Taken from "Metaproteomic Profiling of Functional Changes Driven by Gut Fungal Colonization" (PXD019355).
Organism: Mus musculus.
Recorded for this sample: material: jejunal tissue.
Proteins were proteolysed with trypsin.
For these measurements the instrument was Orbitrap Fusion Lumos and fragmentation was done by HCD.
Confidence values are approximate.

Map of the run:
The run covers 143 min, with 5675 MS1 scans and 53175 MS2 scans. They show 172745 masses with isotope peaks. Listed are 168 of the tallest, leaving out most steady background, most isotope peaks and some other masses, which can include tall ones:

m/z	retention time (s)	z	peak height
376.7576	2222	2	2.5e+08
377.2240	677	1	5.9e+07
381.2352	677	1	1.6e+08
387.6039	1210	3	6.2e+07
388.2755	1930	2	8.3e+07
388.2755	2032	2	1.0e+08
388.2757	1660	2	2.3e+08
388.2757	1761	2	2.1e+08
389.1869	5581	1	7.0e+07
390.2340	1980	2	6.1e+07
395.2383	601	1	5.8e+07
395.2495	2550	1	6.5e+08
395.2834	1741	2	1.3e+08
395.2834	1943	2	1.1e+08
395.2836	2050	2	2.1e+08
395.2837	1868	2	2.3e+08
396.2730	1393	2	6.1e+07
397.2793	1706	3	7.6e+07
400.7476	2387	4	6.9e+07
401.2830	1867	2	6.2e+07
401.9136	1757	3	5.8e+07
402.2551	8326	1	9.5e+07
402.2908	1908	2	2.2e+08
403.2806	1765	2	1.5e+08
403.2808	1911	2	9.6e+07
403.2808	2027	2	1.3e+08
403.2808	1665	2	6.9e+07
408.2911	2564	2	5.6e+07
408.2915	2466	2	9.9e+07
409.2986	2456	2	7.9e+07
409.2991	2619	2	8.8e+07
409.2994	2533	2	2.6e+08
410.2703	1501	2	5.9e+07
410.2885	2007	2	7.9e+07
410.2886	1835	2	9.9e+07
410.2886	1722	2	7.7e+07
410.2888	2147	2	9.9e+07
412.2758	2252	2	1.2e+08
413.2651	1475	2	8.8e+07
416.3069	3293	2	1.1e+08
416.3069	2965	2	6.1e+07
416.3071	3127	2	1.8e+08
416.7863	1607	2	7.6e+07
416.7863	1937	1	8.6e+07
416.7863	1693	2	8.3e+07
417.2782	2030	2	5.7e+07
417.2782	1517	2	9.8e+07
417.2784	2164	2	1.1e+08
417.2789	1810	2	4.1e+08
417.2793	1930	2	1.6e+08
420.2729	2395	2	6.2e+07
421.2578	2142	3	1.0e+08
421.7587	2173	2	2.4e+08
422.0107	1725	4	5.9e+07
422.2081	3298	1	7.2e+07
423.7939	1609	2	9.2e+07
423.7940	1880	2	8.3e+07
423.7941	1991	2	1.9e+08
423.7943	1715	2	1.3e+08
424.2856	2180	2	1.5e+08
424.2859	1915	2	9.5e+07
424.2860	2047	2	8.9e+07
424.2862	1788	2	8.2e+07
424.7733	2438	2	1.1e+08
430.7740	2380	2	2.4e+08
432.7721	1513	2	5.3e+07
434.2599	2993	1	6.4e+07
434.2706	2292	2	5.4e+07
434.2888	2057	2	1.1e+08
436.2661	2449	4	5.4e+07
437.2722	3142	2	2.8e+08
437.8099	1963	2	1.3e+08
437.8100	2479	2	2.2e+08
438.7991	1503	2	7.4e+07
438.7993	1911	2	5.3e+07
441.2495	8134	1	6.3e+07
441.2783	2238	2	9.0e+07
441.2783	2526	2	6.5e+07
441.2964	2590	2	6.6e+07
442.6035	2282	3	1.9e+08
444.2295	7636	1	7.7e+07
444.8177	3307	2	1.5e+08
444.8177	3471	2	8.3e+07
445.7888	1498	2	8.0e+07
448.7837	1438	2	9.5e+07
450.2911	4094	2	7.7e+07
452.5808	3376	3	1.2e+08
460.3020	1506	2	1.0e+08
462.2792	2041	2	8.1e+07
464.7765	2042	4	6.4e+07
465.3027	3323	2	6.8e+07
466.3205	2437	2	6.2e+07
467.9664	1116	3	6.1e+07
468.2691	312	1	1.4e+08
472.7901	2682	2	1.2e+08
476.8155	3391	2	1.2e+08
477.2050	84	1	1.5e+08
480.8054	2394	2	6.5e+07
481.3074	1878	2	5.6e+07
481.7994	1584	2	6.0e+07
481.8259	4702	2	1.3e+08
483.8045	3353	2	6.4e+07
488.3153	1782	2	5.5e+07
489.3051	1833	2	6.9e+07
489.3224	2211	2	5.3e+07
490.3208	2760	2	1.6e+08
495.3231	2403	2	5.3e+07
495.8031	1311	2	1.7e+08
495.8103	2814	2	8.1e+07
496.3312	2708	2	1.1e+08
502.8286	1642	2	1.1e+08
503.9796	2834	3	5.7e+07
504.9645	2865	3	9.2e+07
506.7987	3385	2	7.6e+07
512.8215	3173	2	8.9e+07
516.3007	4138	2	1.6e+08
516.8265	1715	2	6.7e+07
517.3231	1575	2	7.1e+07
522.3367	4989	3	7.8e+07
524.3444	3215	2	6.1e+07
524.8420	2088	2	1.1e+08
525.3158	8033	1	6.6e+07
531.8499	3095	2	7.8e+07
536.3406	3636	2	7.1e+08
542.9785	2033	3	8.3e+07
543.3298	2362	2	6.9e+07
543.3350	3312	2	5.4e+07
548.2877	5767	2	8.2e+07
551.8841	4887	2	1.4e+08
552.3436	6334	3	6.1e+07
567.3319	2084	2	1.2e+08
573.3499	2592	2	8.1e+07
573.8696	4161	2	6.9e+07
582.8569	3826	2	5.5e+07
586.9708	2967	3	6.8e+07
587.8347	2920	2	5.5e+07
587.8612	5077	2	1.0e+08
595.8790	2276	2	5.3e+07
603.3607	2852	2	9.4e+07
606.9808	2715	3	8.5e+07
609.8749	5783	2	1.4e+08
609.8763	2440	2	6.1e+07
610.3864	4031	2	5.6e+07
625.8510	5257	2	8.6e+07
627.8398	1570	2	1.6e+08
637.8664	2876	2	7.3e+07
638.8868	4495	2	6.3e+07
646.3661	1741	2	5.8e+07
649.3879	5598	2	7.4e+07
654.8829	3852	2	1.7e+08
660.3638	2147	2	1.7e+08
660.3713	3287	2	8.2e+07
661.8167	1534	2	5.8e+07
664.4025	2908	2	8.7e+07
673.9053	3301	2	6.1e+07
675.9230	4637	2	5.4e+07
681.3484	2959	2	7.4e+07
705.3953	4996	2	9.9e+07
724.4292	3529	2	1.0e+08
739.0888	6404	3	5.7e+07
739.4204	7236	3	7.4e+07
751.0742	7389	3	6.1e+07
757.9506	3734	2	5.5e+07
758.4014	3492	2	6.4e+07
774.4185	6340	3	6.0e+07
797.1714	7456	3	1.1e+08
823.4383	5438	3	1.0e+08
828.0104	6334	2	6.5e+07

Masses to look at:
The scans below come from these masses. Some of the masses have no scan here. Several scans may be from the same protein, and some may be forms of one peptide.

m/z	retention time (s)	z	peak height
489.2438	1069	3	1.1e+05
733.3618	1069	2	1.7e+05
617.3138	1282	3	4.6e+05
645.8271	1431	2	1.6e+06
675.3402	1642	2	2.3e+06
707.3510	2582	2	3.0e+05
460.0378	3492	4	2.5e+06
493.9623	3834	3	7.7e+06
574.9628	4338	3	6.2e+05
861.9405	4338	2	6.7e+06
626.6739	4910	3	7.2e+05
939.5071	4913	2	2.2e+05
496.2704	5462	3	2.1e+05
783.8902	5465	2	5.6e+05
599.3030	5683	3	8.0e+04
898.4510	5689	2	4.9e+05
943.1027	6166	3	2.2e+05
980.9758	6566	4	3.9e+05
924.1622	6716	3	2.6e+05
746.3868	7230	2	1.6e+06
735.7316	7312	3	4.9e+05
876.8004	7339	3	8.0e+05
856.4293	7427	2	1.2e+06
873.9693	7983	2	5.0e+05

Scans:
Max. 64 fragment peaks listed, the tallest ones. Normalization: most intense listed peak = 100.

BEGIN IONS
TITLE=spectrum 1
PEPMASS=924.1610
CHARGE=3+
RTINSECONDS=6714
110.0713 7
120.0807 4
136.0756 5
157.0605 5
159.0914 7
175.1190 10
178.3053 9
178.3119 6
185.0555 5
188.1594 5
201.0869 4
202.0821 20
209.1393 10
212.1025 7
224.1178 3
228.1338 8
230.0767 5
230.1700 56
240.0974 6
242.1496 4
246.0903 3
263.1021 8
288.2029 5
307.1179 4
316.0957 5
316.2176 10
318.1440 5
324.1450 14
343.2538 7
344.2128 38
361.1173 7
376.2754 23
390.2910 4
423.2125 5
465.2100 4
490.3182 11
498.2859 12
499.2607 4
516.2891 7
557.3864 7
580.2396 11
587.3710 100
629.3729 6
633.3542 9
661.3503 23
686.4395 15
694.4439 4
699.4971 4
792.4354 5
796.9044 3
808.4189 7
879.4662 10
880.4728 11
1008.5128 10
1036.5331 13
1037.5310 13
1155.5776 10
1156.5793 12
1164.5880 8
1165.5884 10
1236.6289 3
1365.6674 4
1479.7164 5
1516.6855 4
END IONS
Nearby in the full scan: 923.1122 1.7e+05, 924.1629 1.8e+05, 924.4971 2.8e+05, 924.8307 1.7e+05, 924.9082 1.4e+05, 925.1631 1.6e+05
Peak assignments: 376.28 [y1], 490.32 [y2], 587.37 [y3], 686.44 [y4], 344.21 [b1], 498.29 [b3], 661.35 [b4], 808.42 [b5], 1036.53 [b7], 1164.59 [b8], 316.22 [a1], 633.35 [a4], 201.09 [internal AE], 212.10 [internal PN], 228.13 [internal NL], 242.15 [internal IQ], 263.10 [internal FD], 318.14 [internal PGY], 324.15 [internal WH], 423.21 [internal WHV], 465.21 [internal PGYF], 580.24 [internal PGYFD], 110.07 [imm H], 120.08 [imm F], 136.08 [imm Y], 159.09 [imm W], 230.17 [tag ion], 1037.53 [b7 iso1], 1165.59 [b8 iso1]
Potential peptides:
1) [TMT6plex]-NPGYFDIQAENLGIWHVPNK[TMT6plex] | confident, 99%
Source protein: Intelectin-1a (Itln1, O88310)

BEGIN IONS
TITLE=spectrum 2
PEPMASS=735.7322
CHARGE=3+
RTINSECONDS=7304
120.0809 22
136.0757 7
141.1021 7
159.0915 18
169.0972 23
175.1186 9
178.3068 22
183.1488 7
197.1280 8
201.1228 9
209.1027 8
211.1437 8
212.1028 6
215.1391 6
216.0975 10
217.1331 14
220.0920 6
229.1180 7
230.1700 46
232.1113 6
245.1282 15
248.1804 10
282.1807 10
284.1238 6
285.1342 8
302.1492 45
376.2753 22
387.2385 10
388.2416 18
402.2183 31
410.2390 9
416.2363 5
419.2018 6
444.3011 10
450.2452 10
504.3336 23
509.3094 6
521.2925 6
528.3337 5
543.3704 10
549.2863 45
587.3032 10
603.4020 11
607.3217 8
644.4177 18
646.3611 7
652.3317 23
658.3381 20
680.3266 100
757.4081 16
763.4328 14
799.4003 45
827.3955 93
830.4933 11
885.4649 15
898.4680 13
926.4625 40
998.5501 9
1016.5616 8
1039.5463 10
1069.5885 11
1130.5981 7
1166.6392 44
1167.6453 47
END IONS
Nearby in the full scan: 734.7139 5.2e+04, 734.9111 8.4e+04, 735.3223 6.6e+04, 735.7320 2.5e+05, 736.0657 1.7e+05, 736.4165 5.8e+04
Peak assignments: 175.12 [y1], 450.25 [y3], 587.30 [y4], 658.34 [y5], 757.41 [y6], 885.46 [y7], 998.55 [y8], 1069.59 [y9], 1166.64 [y10], 763.43 [y13 2+], 402.22 [b2], 549.29 [b3], 680.33 [b4], 827.40 [b5], 926.46 [b6], 1039.55 [b7], 521.29 [a3], 652.33 [a4], 799.40 [a5], 898.47 [a6], 141.10 [internal PA-CO], 169.10 [internal PA], 183.15 [internal IP-CO], 209.10 [internal AH], 211.14 [internal IP], 282.18 [internal IPA], 285.13 [internal HF], 410.24 [internal PALQ], 509.31 [internal PALQV], 120.08 [imm F], 230.17 [tag ion], 1167.65 [y10 iso1]
Potential peptides:
1) [TMT6plex]-GDFMFVIPALQVAHFQR | confident, 99%
Source protein: Pyrethroid hydrolase Ces2e (Ces2e, Q8BK48) (or a close relative)

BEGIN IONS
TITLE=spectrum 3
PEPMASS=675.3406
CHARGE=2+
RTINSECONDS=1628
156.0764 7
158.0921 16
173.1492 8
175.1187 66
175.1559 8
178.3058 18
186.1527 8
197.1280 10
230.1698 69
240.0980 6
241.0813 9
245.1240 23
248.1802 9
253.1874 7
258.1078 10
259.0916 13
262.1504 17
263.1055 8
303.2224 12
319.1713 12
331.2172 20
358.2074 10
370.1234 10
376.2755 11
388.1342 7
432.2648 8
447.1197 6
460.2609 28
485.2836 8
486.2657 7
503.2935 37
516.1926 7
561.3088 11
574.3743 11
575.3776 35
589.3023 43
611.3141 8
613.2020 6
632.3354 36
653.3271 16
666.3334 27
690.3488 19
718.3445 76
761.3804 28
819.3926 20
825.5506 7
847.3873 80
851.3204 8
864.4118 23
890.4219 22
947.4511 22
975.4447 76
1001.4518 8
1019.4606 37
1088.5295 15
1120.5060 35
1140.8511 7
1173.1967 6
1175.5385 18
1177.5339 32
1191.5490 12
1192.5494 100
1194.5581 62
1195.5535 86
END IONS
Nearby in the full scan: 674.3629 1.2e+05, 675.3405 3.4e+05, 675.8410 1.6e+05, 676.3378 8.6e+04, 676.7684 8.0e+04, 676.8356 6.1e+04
Peak assignments: 175.12 [y1], 262.15 [y2], 503.29 [y4], 632.34 [y5], 761.38 [y6], 890.42 [y7], 1019.46 [y8], 331.22 [b1], 460.26 [b2], 589.30 [b3], 718.34 [b4], 847.39 [b5], 975.44 [b6], 1088.53 [b7], 158.09 [y1-NH3], 245.12 [y2-NH3], 358.21 [y3-NH3], 485.28 [y4-H2O], 486.27 [y4-NH3], 1001.45 [y8-H2O], 303.22 [a1], 432.26 [a2], 561.31 [a3], 690.35 [a4], 819.39 [a5], 947.45 [a6], 666.33 [prec-H2O 2+], 240.10 [internal EQ-H2O], 241.08 [internal EE-H2O], 258.11 [internal EQ], 259.09 [internal EE], 370.12 [internal EEE-H2O], 388.13 [internal EEE], 516.19 [internal EEEQ], 230.17 [tag ion]
Potential peptides:
1) [TMT6plex]-TEEEEQLSR | confident, 99%
Source protein: Pyrethroid hydrolase Ces2e (Ces2e, Q8BK48)

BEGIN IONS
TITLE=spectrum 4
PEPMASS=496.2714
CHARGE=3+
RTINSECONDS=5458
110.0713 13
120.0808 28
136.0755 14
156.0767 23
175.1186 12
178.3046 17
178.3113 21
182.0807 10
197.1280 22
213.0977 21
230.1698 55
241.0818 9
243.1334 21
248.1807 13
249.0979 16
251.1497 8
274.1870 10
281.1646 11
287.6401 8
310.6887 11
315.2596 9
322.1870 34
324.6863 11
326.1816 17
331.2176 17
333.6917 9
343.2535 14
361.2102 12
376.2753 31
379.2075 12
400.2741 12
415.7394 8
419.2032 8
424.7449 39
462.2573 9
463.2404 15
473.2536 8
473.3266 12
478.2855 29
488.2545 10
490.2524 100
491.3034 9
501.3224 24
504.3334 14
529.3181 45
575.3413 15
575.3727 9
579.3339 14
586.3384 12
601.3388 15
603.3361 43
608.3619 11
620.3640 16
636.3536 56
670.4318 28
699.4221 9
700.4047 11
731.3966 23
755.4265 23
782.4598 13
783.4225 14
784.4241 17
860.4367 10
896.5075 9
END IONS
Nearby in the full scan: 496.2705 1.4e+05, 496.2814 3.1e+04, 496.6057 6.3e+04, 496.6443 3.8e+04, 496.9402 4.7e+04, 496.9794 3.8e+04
Peak assignments: 156.08 [y1], 213.10 [y2], 326.18 [y3], 463.24 [y4], 331.22 [b1], 478.29 [b2], 579.33 [b3], 636.35 [b4], 783.42 [b5], 896.51 [b6], 287.64 [y5-NH3 2+], 608.36 [a4], 755.43 [a5], 379.21 [internal LQH], 110.07 [imm H], 120.08 [imm F], 230.17 [tag ion]
Potential peptides:
1) [TMT6plex]-TFTGFLQHLGH | confident, 99%
Source protein: Intelectin-1a (Itln1, O88310)

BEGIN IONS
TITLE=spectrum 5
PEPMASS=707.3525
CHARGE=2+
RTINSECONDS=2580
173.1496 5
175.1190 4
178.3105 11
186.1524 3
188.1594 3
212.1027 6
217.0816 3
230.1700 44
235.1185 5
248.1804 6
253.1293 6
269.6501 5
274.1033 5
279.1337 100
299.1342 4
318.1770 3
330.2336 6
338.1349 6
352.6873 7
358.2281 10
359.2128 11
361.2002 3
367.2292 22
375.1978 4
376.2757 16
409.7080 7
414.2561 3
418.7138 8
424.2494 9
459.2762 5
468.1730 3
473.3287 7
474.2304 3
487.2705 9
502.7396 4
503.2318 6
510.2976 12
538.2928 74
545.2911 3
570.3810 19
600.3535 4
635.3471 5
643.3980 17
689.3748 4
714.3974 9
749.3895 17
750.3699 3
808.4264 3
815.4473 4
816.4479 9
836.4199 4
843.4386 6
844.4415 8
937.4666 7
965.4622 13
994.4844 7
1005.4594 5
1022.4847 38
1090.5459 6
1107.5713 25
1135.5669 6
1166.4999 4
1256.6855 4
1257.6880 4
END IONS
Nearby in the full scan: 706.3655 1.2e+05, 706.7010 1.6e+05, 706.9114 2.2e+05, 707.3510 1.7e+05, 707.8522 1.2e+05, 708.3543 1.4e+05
Peak assignments: 279.13 [y2], 367.23 [b1], 424.25 [b2], 538.29 [b3], 635.35 [b4], 749.39 [b5], 375.20 [b5 2+], 836.42 [b6], 418.71 [b6 2+], 965.46 [b7], 1022.48 [b8], 1135.57 [b9], 409.71 [b6-H2O 2+], 474.23 [b7-H2O 2+], 1005.46 [b8-NH3], 502.74 [b8-H2O 2+], 503.23 [b8-NH3 2+], 510.30 [a3], 808.43 [a6], 937.47 [a7], 994.48 [a8], 1107.57 [a9], 212.10 [internal NP], 217.08 [internal SE], 274.10 [internal SEG], 299.13 [internal PNS], 230.17 [tag ion]
Potential peptides:
1) [TMT6plex]-HGNPNSEGLPY | confident, 99%
Source protein: Pyrethroid hydrolase Ces2e (Ces2e, Q8BK48) (or a close relative)

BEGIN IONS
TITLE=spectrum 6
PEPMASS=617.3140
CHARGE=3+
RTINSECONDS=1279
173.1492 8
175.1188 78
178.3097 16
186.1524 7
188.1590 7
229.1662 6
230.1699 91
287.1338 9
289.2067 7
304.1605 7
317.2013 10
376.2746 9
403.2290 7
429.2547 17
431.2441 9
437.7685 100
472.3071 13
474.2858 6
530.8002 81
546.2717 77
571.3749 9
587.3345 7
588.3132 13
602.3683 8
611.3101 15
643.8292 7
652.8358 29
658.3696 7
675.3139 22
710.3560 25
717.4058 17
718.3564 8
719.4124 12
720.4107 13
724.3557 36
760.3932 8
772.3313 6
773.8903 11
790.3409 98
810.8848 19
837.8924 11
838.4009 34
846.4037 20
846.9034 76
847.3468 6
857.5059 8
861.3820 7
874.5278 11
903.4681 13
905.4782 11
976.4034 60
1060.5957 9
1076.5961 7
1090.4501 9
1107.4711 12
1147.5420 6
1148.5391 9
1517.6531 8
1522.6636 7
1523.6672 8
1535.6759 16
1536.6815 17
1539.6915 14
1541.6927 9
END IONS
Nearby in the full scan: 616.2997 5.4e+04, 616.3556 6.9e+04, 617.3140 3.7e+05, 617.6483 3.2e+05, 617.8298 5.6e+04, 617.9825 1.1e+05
Peak assignments: 175.12 [y1], 304.16 [y2], 403.23 [y3], 874.53 [y5], 437.77 [y5 2+], 1060.60 [y7], 530.80 [y7 2+], 588.31 [y8 2+], 652.84 [y9 2+], 317.20 [b1], 431.24 [b2], 546.27 [b3], 675.31 [b4], 790.34 [b5], 861.38 [b6], 976.40 [b7], 1090.45 [b8], 724.36 [b9 2+], 773.89 [b10 2+], 287.13 [y2-NH3], 857.51 [y5-NH3], 429.25 [y5-NH3 2+], 643.83 [y9-H2O 2+], 772.33 [b5-H2O], 289.21 [a1], 611.31 [prec-H2O 3+], 472.31 [internal NK[TMT6plex]], 571.37 [internal NK[TMT6plex]V], 587.33 [internal DNK[TMT6plex]], 658.37 [internal ADNK[TMT6plex]], 230.17 [tag ion]
Potential peptides:
1) [TMT6plex]-SNDEDADNK[TMT6plex]VER | confident, 99%
Source protein: Serine--tRNA ligase, cytoplasmic (Sars1, P26638)

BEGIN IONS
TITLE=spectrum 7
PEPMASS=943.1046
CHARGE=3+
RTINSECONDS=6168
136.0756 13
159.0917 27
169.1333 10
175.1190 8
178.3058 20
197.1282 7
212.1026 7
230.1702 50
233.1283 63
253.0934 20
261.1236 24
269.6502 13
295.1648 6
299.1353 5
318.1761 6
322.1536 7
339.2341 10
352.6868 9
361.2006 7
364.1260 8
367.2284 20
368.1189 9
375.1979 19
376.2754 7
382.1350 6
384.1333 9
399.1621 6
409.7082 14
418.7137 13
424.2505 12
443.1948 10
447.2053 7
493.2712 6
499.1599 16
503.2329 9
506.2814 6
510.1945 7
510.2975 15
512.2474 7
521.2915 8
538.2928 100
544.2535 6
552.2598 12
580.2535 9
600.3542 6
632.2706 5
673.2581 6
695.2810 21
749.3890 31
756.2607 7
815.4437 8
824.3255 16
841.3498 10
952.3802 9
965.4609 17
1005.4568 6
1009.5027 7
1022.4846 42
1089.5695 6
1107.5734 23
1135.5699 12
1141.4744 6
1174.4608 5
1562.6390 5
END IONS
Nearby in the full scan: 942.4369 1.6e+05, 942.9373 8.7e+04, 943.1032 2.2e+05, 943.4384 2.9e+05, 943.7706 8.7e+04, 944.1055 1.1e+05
Relative to scan 5, this peptide measures about 1413.60 Da heavier. Recurring here: that scan's b2, b3, b5, b5 2+, b6 2+, b7, b8 and b9.
Peak assignments: 295.16 [y2], 367.23 [b1], 424.25 [b2], 538.29 [b3], 269.65 [b3 2+], 318.18 [b4 2+], 749.39 [b5], 375.20 [b5 2+], 418.71 [b6 2+], 965.46 [b7], 1022.48 [b8], 1135.57 [b9], 409.71 [b6-H2O 2+], 1005.46 [b8-NH3], 503.23 [b8-NH3 2+], 339.23 [a1], 510.30 [a3], 1107.57 [a9], 169.13 [internal PV-CO], 197.13 [internal PV], 212.10 [internal NP], 233.13 [internal PY-CO], 253.09 [internal DH], 261.12 [internal PY], 299.14 [internal PNS], 364.13 [internal HDE-H2O], 368.12 [internal DHD], 382.14 [internal HDE], 384.13 [internal MDH], 443.19 [internal PVMD], 447.21 [internal PYW], 499.16 [internal MDHD], 510.19 [internal HDEQ], 544.25 [internal PYWP], 580.25 [internal PVMDH], 695.28 [internal PVMDHD], 136.08 [imm Y], 159.09 [imm W], 230.17 [tag ion]
Potential peptides:
1) [TMT6plex]-HGNPNSEGLPYWPVMDHDEQYL | confident, 99%
Source protein: Pyrethroid hydrolase Ces2e (Ces2e, Q8BK48) (or a close relative)

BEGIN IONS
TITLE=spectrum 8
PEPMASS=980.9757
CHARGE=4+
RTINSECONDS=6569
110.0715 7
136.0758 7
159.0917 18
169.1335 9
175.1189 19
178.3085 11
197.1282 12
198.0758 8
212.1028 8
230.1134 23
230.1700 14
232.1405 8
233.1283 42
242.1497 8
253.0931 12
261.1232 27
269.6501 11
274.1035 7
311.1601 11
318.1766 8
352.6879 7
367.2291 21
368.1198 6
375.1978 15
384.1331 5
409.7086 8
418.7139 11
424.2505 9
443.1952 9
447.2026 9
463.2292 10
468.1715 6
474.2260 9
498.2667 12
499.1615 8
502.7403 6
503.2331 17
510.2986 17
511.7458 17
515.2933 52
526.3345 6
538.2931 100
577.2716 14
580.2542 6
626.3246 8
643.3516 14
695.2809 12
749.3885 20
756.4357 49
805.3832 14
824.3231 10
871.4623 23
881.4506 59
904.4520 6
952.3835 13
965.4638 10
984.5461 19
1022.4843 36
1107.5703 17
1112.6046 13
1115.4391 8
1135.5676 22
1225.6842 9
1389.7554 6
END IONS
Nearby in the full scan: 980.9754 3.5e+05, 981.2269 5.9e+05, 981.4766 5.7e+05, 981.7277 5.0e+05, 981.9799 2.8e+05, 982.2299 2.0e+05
Relative to scan 7, this peptide measures about 1093.58 Da heavier. Shared peaks include that scan's b3 2+, b4 2+, b5, b5 2+, b6 2+, b7, b8 and b9.
Peak assignments: 175.12 [y1], 232.14 [y2], 515.29 [y5], 643.35 [y6], 756.44 [y7], 871.46 [y8], 984.55 [y9], 1112.60 [y10], 1225.68 [y11], 367.23 [b1], 424.25 [b2], 538.29 [b3], 269.65 [b3 2+], 318.18 [b4 2+], 749.39 [b5], 375.20 [b5 2+], 418.71 [b6 2+], 965.46 [b7], 1022.48 [b8], 511.75 [b8 2+], 1135.57 [b9], 498.27 [y5-NH3], 626.32 [y6-NH3], 409.71 [b6-H2O 2+], 474.23 [b7-H2O 2+], 502.74 [b8-H2O 2+], 503.23 [b8-NH3 2+], 510.30 [a3], 1107.57 [a9], 169.13 [internal PV-CO], 197.13 [internal PV], 212.10 [internal NP], 233.13 [internal PY-CO], 242.15 [internal LQ], 253.09 [internal DH], 261.12 [internal PY], 274.10 [internal SEG], 368.12 [internal DHD], 384.13 [internal MDH], 443.20 [internal PVMD], 447.20 [internal PYW], 499.16 [internal MDHD], 580.25 [internal PVMDH], 695.28 [internal PVMDHD], 110.07 [imm H], 136.08 [imm Y], 159.09 [imm W], 230.17 [tag ion]
Potential peptides:
1) [TMT6plex]-HGNPNSEGLPYWPVMDHDEQYLQLDIQPSVGR | confident, 99%
Source protein: Pyrethroid hydrolase Ces2e (Ces2e, Q8BK48)

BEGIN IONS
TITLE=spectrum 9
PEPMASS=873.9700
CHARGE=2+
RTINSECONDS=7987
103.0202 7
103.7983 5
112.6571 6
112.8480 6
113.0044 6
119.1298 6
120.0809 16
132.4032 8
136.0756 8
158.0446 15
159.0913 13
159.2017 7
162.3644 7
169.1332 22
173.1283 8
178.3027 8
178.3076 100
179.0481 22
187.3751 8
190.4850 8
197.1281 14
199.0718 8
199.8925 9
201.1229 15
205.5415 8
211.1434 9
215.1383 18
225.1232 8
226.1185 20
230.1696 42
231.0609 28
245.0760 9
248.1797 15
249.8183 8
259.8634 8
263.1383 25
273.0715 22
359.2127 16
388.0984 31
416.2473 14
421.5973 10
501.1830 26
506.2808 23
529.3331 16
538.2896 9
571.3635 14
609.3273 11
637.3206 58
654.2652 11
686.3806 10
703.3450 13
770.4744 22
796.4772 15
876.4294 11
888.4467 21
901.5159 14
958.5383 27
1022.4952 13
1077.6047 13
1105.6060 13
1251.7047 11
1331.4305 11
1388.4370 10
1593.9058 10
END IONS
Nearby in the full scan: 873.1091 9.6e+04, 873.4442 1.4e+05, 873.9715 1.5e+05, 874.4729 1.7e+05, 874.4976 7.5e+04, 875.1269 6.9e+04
Peak assignments: 263.14 [y2], 359.21 [b1], 506.28 [b2], 637.32 [b3], 888.45 [b6], 609.33 [a3], 120.08 [imm F], 230.17 [tag ion]
Potential peptides:
1) [TMT6plex]-EFMPPGLQELIPF | possible, 55%
Source protein: Serine--tRNA ligase, cytoplasmic (Sars1, P26638), if the peptide is right

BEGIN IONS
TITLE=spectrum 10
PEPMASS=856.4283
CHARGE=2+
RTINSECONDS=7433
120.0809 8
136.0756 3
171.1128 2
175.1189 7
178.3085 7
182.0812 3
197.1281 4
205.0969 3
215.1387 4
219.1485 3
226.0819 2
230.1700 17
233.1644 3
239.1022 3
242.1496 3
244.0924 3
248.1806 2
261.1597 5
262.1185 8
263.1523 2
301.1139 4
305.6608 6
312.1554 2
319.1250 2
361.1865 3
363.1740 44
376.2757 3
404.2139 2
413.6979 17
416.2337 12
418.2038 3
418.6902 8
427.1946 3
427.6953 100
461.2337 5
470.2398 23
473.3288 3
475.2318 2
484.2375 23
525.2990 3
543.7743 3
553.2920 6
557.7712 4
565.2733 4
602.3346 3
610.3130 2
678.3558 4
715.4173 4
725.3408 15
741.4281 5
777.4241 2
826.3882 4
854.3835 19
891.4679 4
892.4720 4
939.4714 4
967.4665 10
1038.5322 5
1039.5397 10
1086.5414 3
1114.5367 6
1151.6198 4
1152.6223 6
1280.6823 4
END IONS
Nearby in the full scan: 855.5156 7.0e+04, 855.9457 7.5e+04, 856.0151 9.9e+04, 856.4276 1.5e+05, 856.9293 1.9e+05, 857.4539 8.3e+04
Peak assignments: 182.08 [y1], 239.10 [y2], 416.23 [b2], 553.29 [b3], 610.31 [b4], 725.34 [b5], 854.38 [b6], 427.70 [b6 2+], 967.47 [b7], 484.24 [b7 2+], 1114.54 [b8], 557.77 [b8 2+], 418.69 [b6-H2O 2+], 475.23 [b7-H2O 2+], 525.30 [a3], 826.39 [a6], 939.47 [a7], 1086.54 [a8], 205.10 [internal FG], 233.16 [internal IF-CO], 261.16 [internal IF], 120.08 [imm F], 136.08 [imm Y], 230.17 [tag ion]
Potential peptides:
1) [TMT6plex]-ADHGDEIFLVFGY | confident, 99%
Source protein: Pyrethroid hydrolase Ces2e (Ces2e, Q8BK48)

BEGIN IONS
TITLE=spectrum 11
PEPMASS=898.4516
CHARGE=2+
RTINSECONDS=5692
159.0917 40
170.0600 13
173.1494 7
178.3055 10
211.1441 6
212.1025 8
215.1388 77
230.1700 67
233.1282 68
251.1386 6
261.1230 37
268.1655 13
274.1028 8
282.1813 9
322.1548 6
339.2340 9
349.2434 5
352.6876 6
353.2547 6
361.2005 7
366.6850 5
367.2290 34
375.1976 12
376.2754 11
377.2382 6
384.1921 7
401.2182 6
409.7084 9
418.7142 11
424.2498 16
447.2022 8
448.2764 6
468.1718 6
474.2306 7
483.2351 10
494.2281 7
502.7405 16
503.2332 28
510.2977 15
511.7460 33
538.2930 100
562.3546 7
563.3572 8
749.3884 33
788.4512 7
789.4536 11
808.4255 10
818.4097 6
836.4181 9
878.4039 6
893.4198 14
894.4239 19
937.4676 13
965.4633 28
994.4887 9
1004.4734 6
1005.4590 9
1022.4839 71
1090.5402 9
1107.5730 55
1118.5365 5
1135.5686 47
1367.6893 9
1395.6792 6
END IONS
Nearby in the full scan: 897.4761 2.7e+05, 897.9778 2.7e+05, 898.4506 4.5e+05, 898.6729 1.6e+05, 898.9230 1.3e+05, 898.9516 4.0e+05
Relative to scan 5, this peptide measures about 382.20 Da heavier. The peaks in common include that scan's b1, b2, b3, b5, b6, b7, b8 and b9.
Peak assignments: 215.14 [y2], 401.22 [y3], 367.23 [b1], 424.25 [b2], 538.29 [b3], 749.39 [b5], 836.42 [b6], 965.46 [b7], 483.24 [b7 2+], 1022.48 [b8], 511.75 [b8 2+], 1135.57 [b9], 1395.68 [b11], 818.41 [b6-H2O], 474.23 [b7-H2O 2+], 1004.47 [b8-H2O], 1005.46 [b8-NH3], 502.74 [b8-H2O 2+], 503.23 [b8-NH3 2+], 1118.54 [b9-NH3], 339.23 [a1], 510.30 [a3], 808.43 [a6], 937.47 [a7], 994.49 [a8], 1107.57 [a9], 1367.69 [a11], 211.14 [internal LP], 212.10 [internal NP], 233.13 [internal PY-CO], 261.12 [internal PY], 268.17 [internal GLP], 274.10 [internal SEG], 447.20 [internal PYW], 159.09 [imm W], 230.17 [tag ion]
Potential peptides:
1) [TMT6plex]-HGNPNSEGLPYWPV | confident, 99%
Source protein: Pyrethroid hydrolase Ces2e (Ces2e, Q8BK48) (or a close relative)

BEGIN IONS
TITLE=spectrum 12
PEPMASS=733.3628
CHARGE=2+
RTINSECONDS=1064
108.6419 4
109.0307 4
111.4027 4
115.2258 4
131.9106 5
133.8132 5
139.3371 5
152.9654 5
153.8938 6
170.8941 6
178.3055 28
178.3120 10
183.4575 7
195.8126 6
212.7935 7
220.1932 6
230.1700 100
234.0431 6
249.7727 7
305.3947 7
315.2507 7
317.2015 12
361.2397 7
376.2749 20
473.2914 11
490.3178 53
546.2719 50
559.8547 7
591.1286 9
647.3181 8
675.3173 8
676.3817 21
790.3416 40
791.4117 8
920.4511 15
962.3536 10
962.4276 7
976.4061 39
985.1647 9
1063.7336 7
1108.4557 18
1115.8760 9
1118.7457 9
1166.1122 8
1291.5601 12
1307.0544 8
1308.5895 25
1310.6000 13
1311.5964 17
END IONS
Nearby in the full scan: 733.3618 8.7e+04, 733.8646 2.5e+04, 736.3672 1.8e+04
Against scan 6, the neutral mass is about 384.21 Da lighter. Shared peaks include scan 6's b1, b3, b4, b5 and b7. Shifted by that mass: that scan's y5 to 490.32 (y2 here), y7 to 676.38 (y4 here).
Peak assignments: 376.27 [y1], 490.32 [y2], 676.38 [y4], 791.41 [y5], 920.45 [y6], 317.20 [b1], 546.27 [b3], 675.32 [b4], 790.34 [b5], 976.41 [b7], 473.29 [y2-NH3], 647.32 [a4], 230.17 [tag ion]
Potential peptides:
1) [TMT6plex]-SNDEDADNK[TMT6plex] | confident, 99%
Source protein: Serine--tRNA ligase, cytoplasmic (Sars1, P26638)

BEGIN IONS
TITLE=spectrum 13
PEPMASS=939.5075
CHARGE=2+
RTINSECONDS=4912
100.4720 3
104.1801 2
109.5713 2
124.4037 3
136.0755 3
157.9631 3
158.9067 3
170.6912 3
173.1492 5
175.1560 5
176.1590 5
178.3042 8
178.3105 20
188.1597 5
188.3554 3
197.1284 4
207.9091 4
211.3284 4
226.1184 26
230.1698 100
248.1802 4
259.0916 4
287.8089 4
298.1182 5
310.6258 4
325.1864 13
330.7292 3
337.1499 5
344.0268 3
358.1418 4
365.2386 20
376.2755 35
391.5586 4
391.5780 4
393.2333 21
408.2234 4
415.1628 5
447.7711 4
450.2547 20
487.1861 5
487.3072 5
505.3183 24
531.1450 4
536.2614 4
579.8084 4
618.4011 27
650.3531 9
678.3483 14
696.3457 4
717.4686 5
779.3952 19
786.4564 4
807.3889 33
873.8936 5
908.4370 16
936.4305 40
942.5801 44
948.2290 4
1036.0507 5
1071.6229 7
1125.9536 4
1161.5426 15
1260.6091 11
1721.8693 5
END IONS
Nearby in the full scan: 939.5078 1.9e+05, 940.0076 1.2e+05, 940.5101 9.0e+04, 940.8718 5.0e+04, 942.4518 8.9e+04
Peak assignments: 376.28 [y1], 505.32 [y2], 618.40 [y3], 717.47 [y4], 942.58 [y6], 1071.62 [y7], 393.23 [b1], 450.25 [b2], 678.35 [b4], 807.39 [b5], 936.43 [b6], 1161.54 [b8], 1260.61 [b9], 487.31 [y2-H2O], 365.24 [a1], 650.35 [a4], 779.40 [a5], 908.44 [a6], 226.12 [internal PQ], 259.09 [internal EE], 325.19 [internal PQV], 358.14 [internal PME], 415.16 [internal GPME], 487.19 [internal PMEE], 136.08 [imm Y], 230.17 [tag ion]
Potential peptides:
1) [TMT6plex]-YGPMEEPQVIEK[TMT6plex] | confident, 99%
Source protein: Phospholipid hydroperoxide glutathione peroxidase GPX4 (Gpx4, O70325)

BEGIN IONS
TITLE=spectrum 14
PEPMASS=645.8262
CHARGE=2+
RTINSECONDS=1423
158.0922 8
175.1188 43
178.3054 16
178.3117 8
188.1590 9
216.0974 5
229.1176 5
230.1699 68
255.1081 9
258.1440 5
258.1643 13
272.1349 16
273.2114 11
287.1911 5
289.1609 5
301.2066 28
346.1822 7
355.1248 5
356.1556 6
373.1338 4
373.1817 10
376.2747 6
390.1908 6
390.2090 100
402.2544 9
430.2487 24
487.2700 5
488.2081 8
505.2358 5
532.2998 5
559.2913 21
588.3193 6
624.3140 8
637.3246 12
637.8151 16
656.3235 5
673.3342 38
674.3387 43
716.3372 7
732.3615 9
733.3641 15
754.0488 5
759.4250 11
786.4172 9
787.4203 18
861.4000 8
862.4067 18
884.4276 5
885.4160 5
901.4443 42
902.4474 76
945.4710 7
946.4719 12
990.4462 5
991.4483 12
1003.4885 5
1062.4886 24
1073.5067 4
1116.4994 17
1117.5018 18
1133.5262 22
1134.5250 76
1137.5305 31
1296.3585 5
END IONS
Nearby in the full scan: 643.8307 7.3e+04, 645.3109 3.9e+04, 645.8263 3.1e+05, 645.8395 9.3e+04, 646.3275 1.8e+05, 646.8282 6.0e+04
Peak assignments: 175.12 [y1], 289.16 [y2], 390.21 [y3], 505.24 [y4], 732.36 [y6], 861.40 [y7], 990.45 [y8], 301.21 [b1], 430.25 [b2], 559.29 [b3], 673.33 [b4], 786.42 [b5], 901.44 [b6], 158.09 [y1-NH3], 272.13 [y2-NH3], 373.18 [y3-NH3], 488.21 [y4-NH3], 273.21 [a1], 402.25 [a2], 355.12 [internal EEN-H2O], 373.13 [internal EEN], 230.17 [tag ion]
Potential peptides:
1) [TMT6plex]-AEENLDTNR | confident, 99%
Source protein: Intelectin-1a (Itln1, O88310) (or a close relative)

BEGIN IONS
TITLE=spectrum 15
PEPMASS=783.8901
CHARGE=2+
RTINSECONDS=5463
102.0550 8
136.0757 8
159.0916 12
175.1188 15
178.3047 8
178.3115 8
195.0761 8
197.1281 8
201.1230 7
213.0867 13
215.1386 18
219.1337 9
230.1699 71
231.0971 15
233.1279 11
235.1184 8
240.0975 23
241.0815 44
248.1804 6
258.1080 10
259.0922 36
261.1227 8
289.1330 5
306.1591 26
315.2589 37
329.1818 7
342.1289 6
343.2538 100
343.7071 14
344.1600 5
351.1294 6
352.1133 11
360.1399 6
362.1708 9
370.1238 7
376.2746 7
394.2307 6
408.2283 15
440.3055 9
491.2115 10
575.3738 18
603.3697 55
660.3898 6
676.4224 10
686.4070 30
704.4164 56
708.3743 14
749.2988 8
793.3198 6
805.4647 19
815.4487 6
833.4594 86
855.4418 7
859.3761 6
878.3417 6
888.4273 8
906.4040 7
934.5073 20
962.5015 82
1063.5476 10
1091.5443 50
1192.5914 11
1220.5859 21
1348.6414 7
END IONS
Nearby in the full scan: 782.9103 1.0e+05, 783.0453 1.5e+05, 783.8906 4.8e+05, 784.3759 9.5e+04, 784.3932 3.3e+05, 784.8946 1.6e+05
Peak assignments: 219.13 [y2], 343.25 [b1], 440.31 [b2], 603.37 [b3], 704.42 [b4], 833.46 [b5], 962.50 [b6], 1091.54 [b7], 1220.59 [b8], 1348.64 [b9], 201.12 [y2-H2O], 329.18 [y3-H2O], 686.41 [b4-H2O], 815.45 [b5-H2O], 315.26 [a1], 575.37 [a3], 676.42 [a4], 805.46 [a5], 934.51 [a6], 1063.55 [a7], 1192.59 [a8], 213.09 [internal TE-H2O], 231.10 [internal TE], 233.13 [internal PY-CO], 240.10 [internal EQ-H2O], 241.08 [internal EE-H2O], 258.11 [internal EQ], 259.09 [internal EE], 261.12 [internal PY], 342.13 [internal TEE-H2O], 344.16 [internal PYT-H2O], 360.14 [internal TEE], 362.17 [internal PYT], 491.21 [internal PYTE], 749.30 [internal PYTEEE], 102.06 [imm E], 136.08 [imm Y], 230.17 [tag ion]
Potential peptides:
1) [TMT6plex]-LPYTEEEEQLS | confident, 99%
Source protein: Pyrethroid hydrolase Ces2e (Ces2e, Q8BK48)

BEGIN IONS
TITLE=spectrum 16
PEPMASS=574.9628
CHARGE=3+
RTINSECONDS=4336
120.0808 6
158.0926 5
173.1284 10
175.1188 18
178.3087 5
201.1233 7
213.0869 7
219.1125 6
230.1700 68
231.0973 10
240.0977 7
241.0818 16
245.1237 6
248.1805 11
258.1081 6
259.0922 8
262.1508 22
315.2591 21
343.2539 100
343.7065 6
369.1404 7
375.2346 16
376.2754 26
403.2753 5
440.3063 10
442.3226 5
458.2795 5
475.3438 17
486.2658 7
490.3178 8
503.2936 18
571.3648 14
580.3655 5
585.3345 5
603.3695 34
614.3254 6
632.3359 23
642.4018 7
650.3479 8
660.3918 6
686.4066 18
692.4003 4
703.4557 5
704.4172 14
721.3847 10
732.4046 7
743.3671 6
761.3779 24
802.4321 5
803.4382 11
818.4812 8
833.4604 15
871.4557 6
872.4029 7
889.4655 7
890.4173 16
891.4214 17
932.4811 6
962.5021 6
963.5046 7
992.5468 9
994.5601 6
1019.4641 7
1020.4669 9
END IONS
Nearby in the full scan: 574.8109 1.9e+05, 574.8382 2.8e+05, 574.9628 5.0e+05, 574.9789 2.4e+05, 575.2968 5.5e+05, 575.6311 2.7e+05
Relative to scan 15, this peptide measures about 156.10 Da heavier. Shared peaks include that scan's b1, b2, b3, b4, b5 and b6. Moved by the same mass: that scan's y2 to 375.23 (y3 here).
Peak assignments: 175.12 [y1], 262.15 [y2], 375.23 [y3], 503.29 [y4], 632.34 [y5], 761.38 [y6], 890.42 [y7], 1019.46 [y8], 343.25 [b1], 440.31 [b2], 603.37 [b3], 704.42 [b4], 833.46 [b5], 962.50 [b6], 158.09 [y1-NH3], 245.12 [y2-NH3], 486.27 [y4-NH3], 614.33 [y5-H2O], 743.37 [y6-H2O], 872.40 [y7-H2O], 686.41 [b4-H2O], 315.26 [a1], 173.13 [internal LS-CO], 201.12 [internal LS], 213.09 [internal TE-H2O], 231.10 [internal TE], 240.10 [internal EQ-H2O], 241.08 [internal EE-H2O], 258.11 [internal EQ], 259.09 [internal EE], 230.17 [tag ion], 891.42 [y7 iso1], 963.50 [b6 iso1]
Potential peptides:
1) [TMT6plex]-LPYTEEEEQLSR | confident, 99%
Source protein: Pyrethroid hydrolase Ces2e (Ces2e, Q8BK48)

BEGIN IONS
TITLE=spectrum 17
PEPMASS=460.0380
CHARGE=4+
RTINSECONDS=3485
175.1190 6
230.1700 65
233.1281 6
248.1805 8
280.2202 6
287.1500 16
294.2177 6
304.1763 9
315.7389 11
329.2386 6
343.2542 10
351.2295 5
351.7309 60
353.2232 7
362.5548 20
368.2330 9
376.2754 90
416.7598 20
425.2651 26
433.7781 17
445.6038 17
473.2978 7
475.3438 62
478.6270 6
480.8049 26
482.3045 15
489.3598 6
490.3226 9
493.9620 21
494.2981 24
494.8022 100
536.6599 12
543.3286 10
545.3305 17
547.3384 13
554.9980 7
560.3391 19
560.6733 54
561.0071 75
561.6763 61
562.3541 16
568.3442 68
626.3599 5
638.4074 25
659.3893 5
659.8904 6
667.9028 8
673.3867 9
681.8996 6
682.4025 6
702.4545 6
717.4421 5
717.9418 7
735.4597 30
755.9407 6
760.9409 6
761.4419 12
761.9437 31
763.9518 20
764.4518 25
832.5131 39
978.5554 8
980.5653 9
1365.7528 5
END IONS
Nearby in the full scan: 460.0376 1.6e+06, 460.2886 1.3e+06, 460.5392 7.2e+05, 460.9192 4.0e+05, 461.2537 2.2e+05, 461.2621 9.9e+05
Peak assignments: 376.28 [y1], 475.34 [y2], 638.41 [y3], 735.46 [y4], 368.23 [y4 2+], 832.51 [y5], 416.76 [y5 2+], 568.34 [y7 2+], 294.22 [b1 2+], 702.45 [b2], 351.73 [b2 2+], 425.27 [b3 2+], 681.90 [b7 2+], 543.33 [b5-NH3 2+], 673.39 [b7-NH3 2+], 304.18 [internal FR], 230.17 [tag ion], 682.40 [b7 2+ iso1]
Potential peptides:
1) [TMT6plex]-K[TMT6plex]DFRPPYVK[TMT6plex] | confident, 99%
Source protein: Pyrethroid hydrolase Ces2e (Ces2e, Q8BK48)

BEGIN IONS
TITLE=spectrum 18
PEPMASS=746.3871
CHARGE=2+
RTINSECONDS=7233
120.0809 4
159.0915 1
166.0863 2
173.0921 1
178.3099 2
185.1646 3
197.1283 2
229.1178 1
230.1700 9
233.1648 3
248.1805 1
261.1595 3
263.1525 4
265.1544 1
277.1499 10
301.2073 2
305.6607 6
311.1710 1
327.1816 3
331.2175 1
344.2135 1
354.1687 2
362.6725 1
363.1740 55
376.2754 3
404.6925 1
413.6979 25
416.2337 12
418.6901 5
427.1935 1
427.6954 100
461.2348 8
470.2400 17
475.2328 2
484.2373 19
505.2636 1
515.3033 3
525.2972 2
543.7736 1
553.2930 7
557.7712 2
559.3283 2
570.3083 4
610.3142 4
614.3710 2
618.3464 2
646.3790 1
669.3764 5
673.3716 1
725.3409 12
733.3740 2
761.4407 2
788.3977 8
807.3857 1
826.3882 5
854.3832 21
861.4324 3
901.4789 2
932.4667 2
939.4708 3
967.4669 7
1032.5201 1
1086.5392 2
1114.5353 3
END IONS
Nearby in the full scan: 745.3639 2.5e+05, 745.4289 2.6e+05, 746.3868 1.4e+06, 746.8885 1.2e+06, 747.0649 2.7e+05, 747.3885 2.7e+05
Compared with scan 10, the neutral mass is about 220.08 Da lighter. Recurring here: that scan's b4, b5, b6, b6 2+, b7, b7 2+, b8 and b8 2+.
Peak assignments: 166.09 [y1], 265.15 [y2], 301.21 [b1], 416.23 [b2], 553.29 [b3], 610.31 [b4], 725.34 [b5], 363.17 [b5 2+], 854.38 [b6], 427.70 [b6 2+], 967.47 [b7], 484.24 [b7 2+], 1114.54 [b8], 557.77 [b8 2+], 354.17 [b5-H2O 2+], 418.69 [b6-H2O 2+], 475.23 [b7-H2O 2+], 826.39 [a6], 939.47 [a7], 1086.54 [a8], 233.16 [internal IF-CO], 261.16 [internal IF], 120.08 [imm F], 230.17 [tag ion]
Potential peptides:
1) [TMT6plex]-ADHGDEIFLVF | confident, 99%
Source protein: Pyrethroid hydrolase Ces2e (Ces2e, Q8BK48)

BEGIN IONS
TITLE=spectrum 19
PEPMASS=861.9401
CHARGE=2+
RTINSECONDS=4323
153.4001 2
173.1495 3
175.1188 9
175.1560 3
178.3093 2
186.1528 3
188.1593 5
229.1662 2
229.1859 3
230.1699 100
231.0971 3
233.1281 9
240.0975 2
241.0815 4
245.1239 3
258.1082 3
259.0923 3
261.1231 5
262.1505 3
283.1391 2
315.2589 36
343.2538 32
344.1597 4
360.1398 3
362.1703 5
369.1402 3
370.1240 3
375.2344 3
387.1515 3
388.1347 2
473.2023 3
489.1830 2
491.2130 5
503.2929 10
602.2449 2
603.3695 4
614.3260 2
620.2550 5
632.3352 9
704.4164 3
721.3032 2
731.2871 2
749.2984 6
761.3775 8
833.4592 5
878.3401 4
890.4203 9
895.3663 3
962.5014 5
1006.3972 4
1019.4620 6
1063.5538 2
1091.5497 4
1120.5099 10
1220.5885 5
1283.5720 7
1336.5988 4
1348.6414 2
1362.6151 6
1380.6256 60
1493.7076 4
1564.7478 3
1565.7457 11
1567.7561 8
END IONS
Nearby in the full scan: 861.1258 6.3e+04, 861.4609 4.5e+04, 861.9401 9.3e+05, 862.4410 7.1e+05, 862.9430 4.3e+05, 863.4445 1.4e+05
Same neutral mass as scan 16, at another charge and at about the same time. Shared peaks include scan 16's y1, y2, y3, y4, y5, y6, y7 and y8.
Peak assignments: 175.12 [y1], 262.15 [y2], 375.23 [y3], 503.29 [y4], 632.34 [y5], 761.38 [y6], 890.42 [y7], 1019.46 [y8], 1120.51 [y9], 1283.57 [y10], 1380.63 [y11], 343.25 [b1], 603.37 [b3], 704.42 [b4], 833.46 [b5], 962.50 [b6], 1091.55 [b7], 1220.59 [b8], 1348.64 [b9], 245.12 [y2-NH3], 614.33 [y5-H2O], 1362.62 [y11-H2O], 315.26 [a1], 1063.55 [a7], 231.10 [internal TE], 233.13 [internal PY-CO], 240.10 [internal EQ-H2O], 241.08 [internal EE-H2O], 258.11 [internal EQ], 259.09 [internal EE], 261.12 [internal PY], 344.16 [internal PYT-H2O], 360.14 [internal TEE], 362.17 [internal PYT], 369.14 [internal EEQ-H2O], 370.12 [internal EEE-H2O], 387.15 [internal EEQ], 388.13 [internal EEE], 489.18 [internal TEEE], 491.21 [internal PYTE], 620.26 [internal PYTEE], 749.30 [internal PYTEEE], 230.17 [tag ion]
Potential peptides:
1) [TMT6plex]-LPYTEEEEQLSR | confident, 99%
Source protein: Pyrethroid hydrolase Ces2e (Ces2e, Q8BK48)

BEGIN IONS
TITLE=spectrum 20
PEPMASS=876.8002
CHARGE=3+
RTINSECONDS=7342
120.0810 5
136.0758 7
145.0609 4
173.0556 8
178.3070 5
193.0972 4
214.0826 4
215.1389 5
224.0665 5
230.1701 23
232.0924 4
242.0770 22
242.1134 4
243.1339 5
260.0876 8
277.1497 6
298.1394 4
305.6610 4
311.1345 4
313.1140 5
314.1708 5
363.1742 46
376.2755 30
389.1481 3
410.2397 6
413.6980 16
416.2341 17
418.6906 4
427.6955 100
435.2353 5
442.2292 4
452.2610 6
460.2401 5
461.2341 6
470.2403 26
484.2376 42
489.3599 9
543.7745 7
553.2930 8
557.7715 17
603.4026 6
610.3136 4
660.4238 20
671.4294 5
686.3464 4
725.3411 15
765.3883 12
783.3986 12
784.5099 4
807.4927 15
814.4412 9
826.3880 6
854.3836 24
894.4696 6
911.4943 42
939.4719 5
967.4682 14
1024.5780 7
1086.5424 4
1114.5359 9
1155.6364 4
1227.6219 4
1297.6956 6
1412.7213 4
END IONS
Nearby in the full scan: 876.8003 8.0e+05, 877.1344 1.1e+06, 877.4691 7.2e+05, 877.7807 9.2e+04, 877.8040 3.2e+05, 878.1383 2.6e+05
Compared with scan 10, the neutral mass is about 916.54 Da heavier. Shared peaks include that scan's b4, b5, b6, b6 2+, b7, b7 2+, b8 and b8 2+. Moved by the same mass: that scan's y2 to 1155.64 (y8 here).
Peak assignments: 376.28 [y1], 489.36 [y2], 603.40 [y3], 660.42 [y4], 807.49 [y5], 1155.64 [y8], 416.23 [b2], 553.29 [b3], 277.15 [b3 2+], 610.31 [b4], 305.66 [b4 2+], 725.34 [b5], 363.17 [b5 2+], 854.38 [b6], 427.70 [b6 2+], 967.47 [b7], 484.24 [b7 2+], 1114.54 [b8], 557.77 [b8 2+], 1227.62 [b9], 418.69 [b6-H2O 2+], 826.39 [a6], 939.47 [a7], 1086.54 [a8], 145.06 [internal GD-CO], 173.06 [internal GD], 215.14 [internal EI-CO], 243.13 [internal EI], 120.08 [imm F], 136.08 [imm Y], 230.17 [tag ion]
Potential peptides:
1) [TMT6plex]-ADHGDEIFLVFGYQFGNIK[TMT6plex] | confident, 99%
Source protein: Pyrethroid hydrolase Ces2e (Ces2e, Q8BK48)

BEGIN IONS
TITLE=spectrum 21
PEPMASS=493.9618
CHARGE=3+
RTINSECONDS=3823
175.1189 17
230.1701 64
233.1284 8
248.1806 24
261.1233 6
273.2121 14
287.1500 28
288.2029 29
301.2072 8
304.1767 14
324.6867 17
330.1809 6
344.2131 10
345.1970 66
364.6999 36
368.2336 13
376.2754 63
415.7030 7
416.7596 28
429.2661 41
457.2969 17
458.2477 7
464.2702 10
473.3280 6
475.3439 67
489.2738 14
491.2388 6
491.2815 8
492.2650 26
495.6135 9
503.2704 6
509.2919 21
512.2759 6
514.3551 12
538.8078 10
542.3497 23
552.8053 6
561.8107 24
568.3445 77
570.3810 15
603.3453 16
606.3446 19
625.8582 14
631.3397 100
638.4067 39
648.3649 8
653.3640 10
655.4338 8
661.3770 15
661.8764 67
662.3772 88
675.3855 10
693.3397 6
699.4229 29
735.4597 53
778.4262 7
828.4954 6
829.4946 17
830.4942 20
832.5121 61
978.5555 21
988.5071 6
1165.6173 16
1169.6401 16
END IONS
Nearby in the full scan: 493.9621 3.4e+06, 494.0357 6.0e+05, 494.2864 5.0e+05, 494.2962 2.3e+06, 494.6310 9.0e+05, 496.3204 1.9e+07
Compared with scan 17, this peptide measures about 357.26 Da lighter. Shared peaks include scan 17's y1, y2, y3, y4, y4 2+, y5, y5 2+ and y7 2+. Moved by the same mass, divided by the ion's charge: scan 17's b2 to 345.20 (b1 here), b7 2+ to 503.27 (b6 2+ here).
Peak assignments: 376.28 [y1], 475.34 [y2], 638.41 [y3], 735.46 [y4], 368.23 [y4 2+], 832.51 [y5], 416.76 [y5 2+], 568.34 [y7 2+], 345.20 [b1], 492.27 [b2], 648.36 [b3], 324.69 [b3 2+], 503.27 [b6 2+], 552.81 [b7 2+], 631.34 [b3-NH3], 364.70 [b4-NH3 2+], 988.51 [b6-NH3], 464.27 [a2], 233.13 [internal PY-CO], 261.12 [internal PY], 304.18 [internal FR], 230.17 [tag ion]
Potential peptides:
1) [TMT6plex]-DFRPPYVK[TMT6plex] | confident, 99%
Source protein: Pyrethroid hydrolase Ces2e (Ces2e, Q8BK48)

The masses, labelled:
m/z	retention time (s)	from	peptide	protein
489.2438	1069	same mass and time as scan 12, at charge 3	[TMT6plex]-SNDEDADNK[TMT6plex]	Sars1
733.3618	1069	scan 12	[TMT6plex]-SNDEDADNK[TMT6plex]	Sars1
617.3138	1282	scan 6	[TMT6plex]-SNDEDADNK[TMT6plex]VER	Sars1
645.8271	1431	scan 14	[TMT6plex]-AEENLDTNR	Itln1 (or a close relative)
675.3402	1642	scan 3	[TMT6plex]-TEEEEQLSR	Ces2e
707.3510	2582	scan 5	[TMT6plex]-HGNPNSEGLPY	Ces2e (or a close relative)
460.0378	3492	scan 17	[TMT6plex]-K[TMT6plex]DFRPPYVK[TMT6plex]	Ces2e
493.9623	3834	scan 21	[TMT6plex]-DFRPPYVK[TMT6plex]	Ces2e
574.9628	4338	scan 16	[TMT6plex]-LPYTEEEEQLSR	Ces2e
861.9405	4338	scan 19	[TMT6plex]-LPYTEEEEQLSR	Ces2e
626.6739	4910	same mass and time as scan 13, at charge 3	[TMT6plex]-YGPMEEPQVIEK[TMT6plex]	Gpx4
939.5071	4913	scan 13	[TMT6plex]-YGPMEEPQVIEK[TMT6plex]	Gpx4
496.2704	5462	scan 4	[TMT6plex]-TFTGFLQHLGH	Itln1
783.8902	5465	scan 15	[TMT6plex]-LPYTEEEEQLS	Ces2e
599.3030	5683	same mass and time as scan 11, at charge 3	[TMT6plex]-HGNPNSEGLPYWPV	Ces2e (or a close relative)
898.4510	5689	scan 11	[TMT6plex]-HGNPNSEGLPYWPV	Ces2e (or a close relative)
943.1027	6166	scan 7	[TMT6plex]-HGNPNSEGLPYWPVMDHDEQYL	Ces2e (or a close relative)
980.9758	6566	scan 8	[TMT6plex]-HGNPNSEGLPYWPVMDHDEQYLQLDIQPSVGR	Ces2e
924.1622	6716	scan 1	[TMT6plex]-NPGYFDIQAENLGIWHVPNK[TMT6plex]	Itln1
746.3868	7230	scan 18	[TMT6plex]-ADHGDEIFLVF	Ces2e
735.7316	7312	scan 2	[TMT6plex]-GDFMFVIPALQVAHFQR	Ces2e (or a close relative)
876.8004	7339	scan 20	[TMT6plex]-ADHGDEIFLVFGYQFGNIK[TMT6plex]	Ces2e
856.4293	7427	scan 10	[TMT6plex]-ADHGDEIFLVFGY	Ces2e
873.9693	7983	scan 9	[TMT6plex]-EFMPPGLQELIPF (uncertain)	Sars1, if the peptide is right

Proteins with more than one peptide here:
- Scans 1, 4 and 14: 3 peptides of Intelectin-1a (Itln1, O88310). These scans cover residues 20-28, 136-155 and 171-181 of its 313 residues. 1 of the peptides could also come from a close relative.
- Scans 2, 3, 5, 7, 8, 10, 11, 15, 16, 17, 18, 19, 20 and 21: 13 peptides of Pyrethroid hydrolase Ces2e (Ces2e, Q8BK48). These scans cover residues 412-428, 446-485 and 497-528 of its 559 residues. 4 of the peptides could also come from a close relative.
- Scans 6 and 12: 2 peptides of Serine--tRNA ligase, cytoplasmic (Sars1, P26638). These scans cover residues 146-157 of its 512 residues. Scan 9 may belong here too.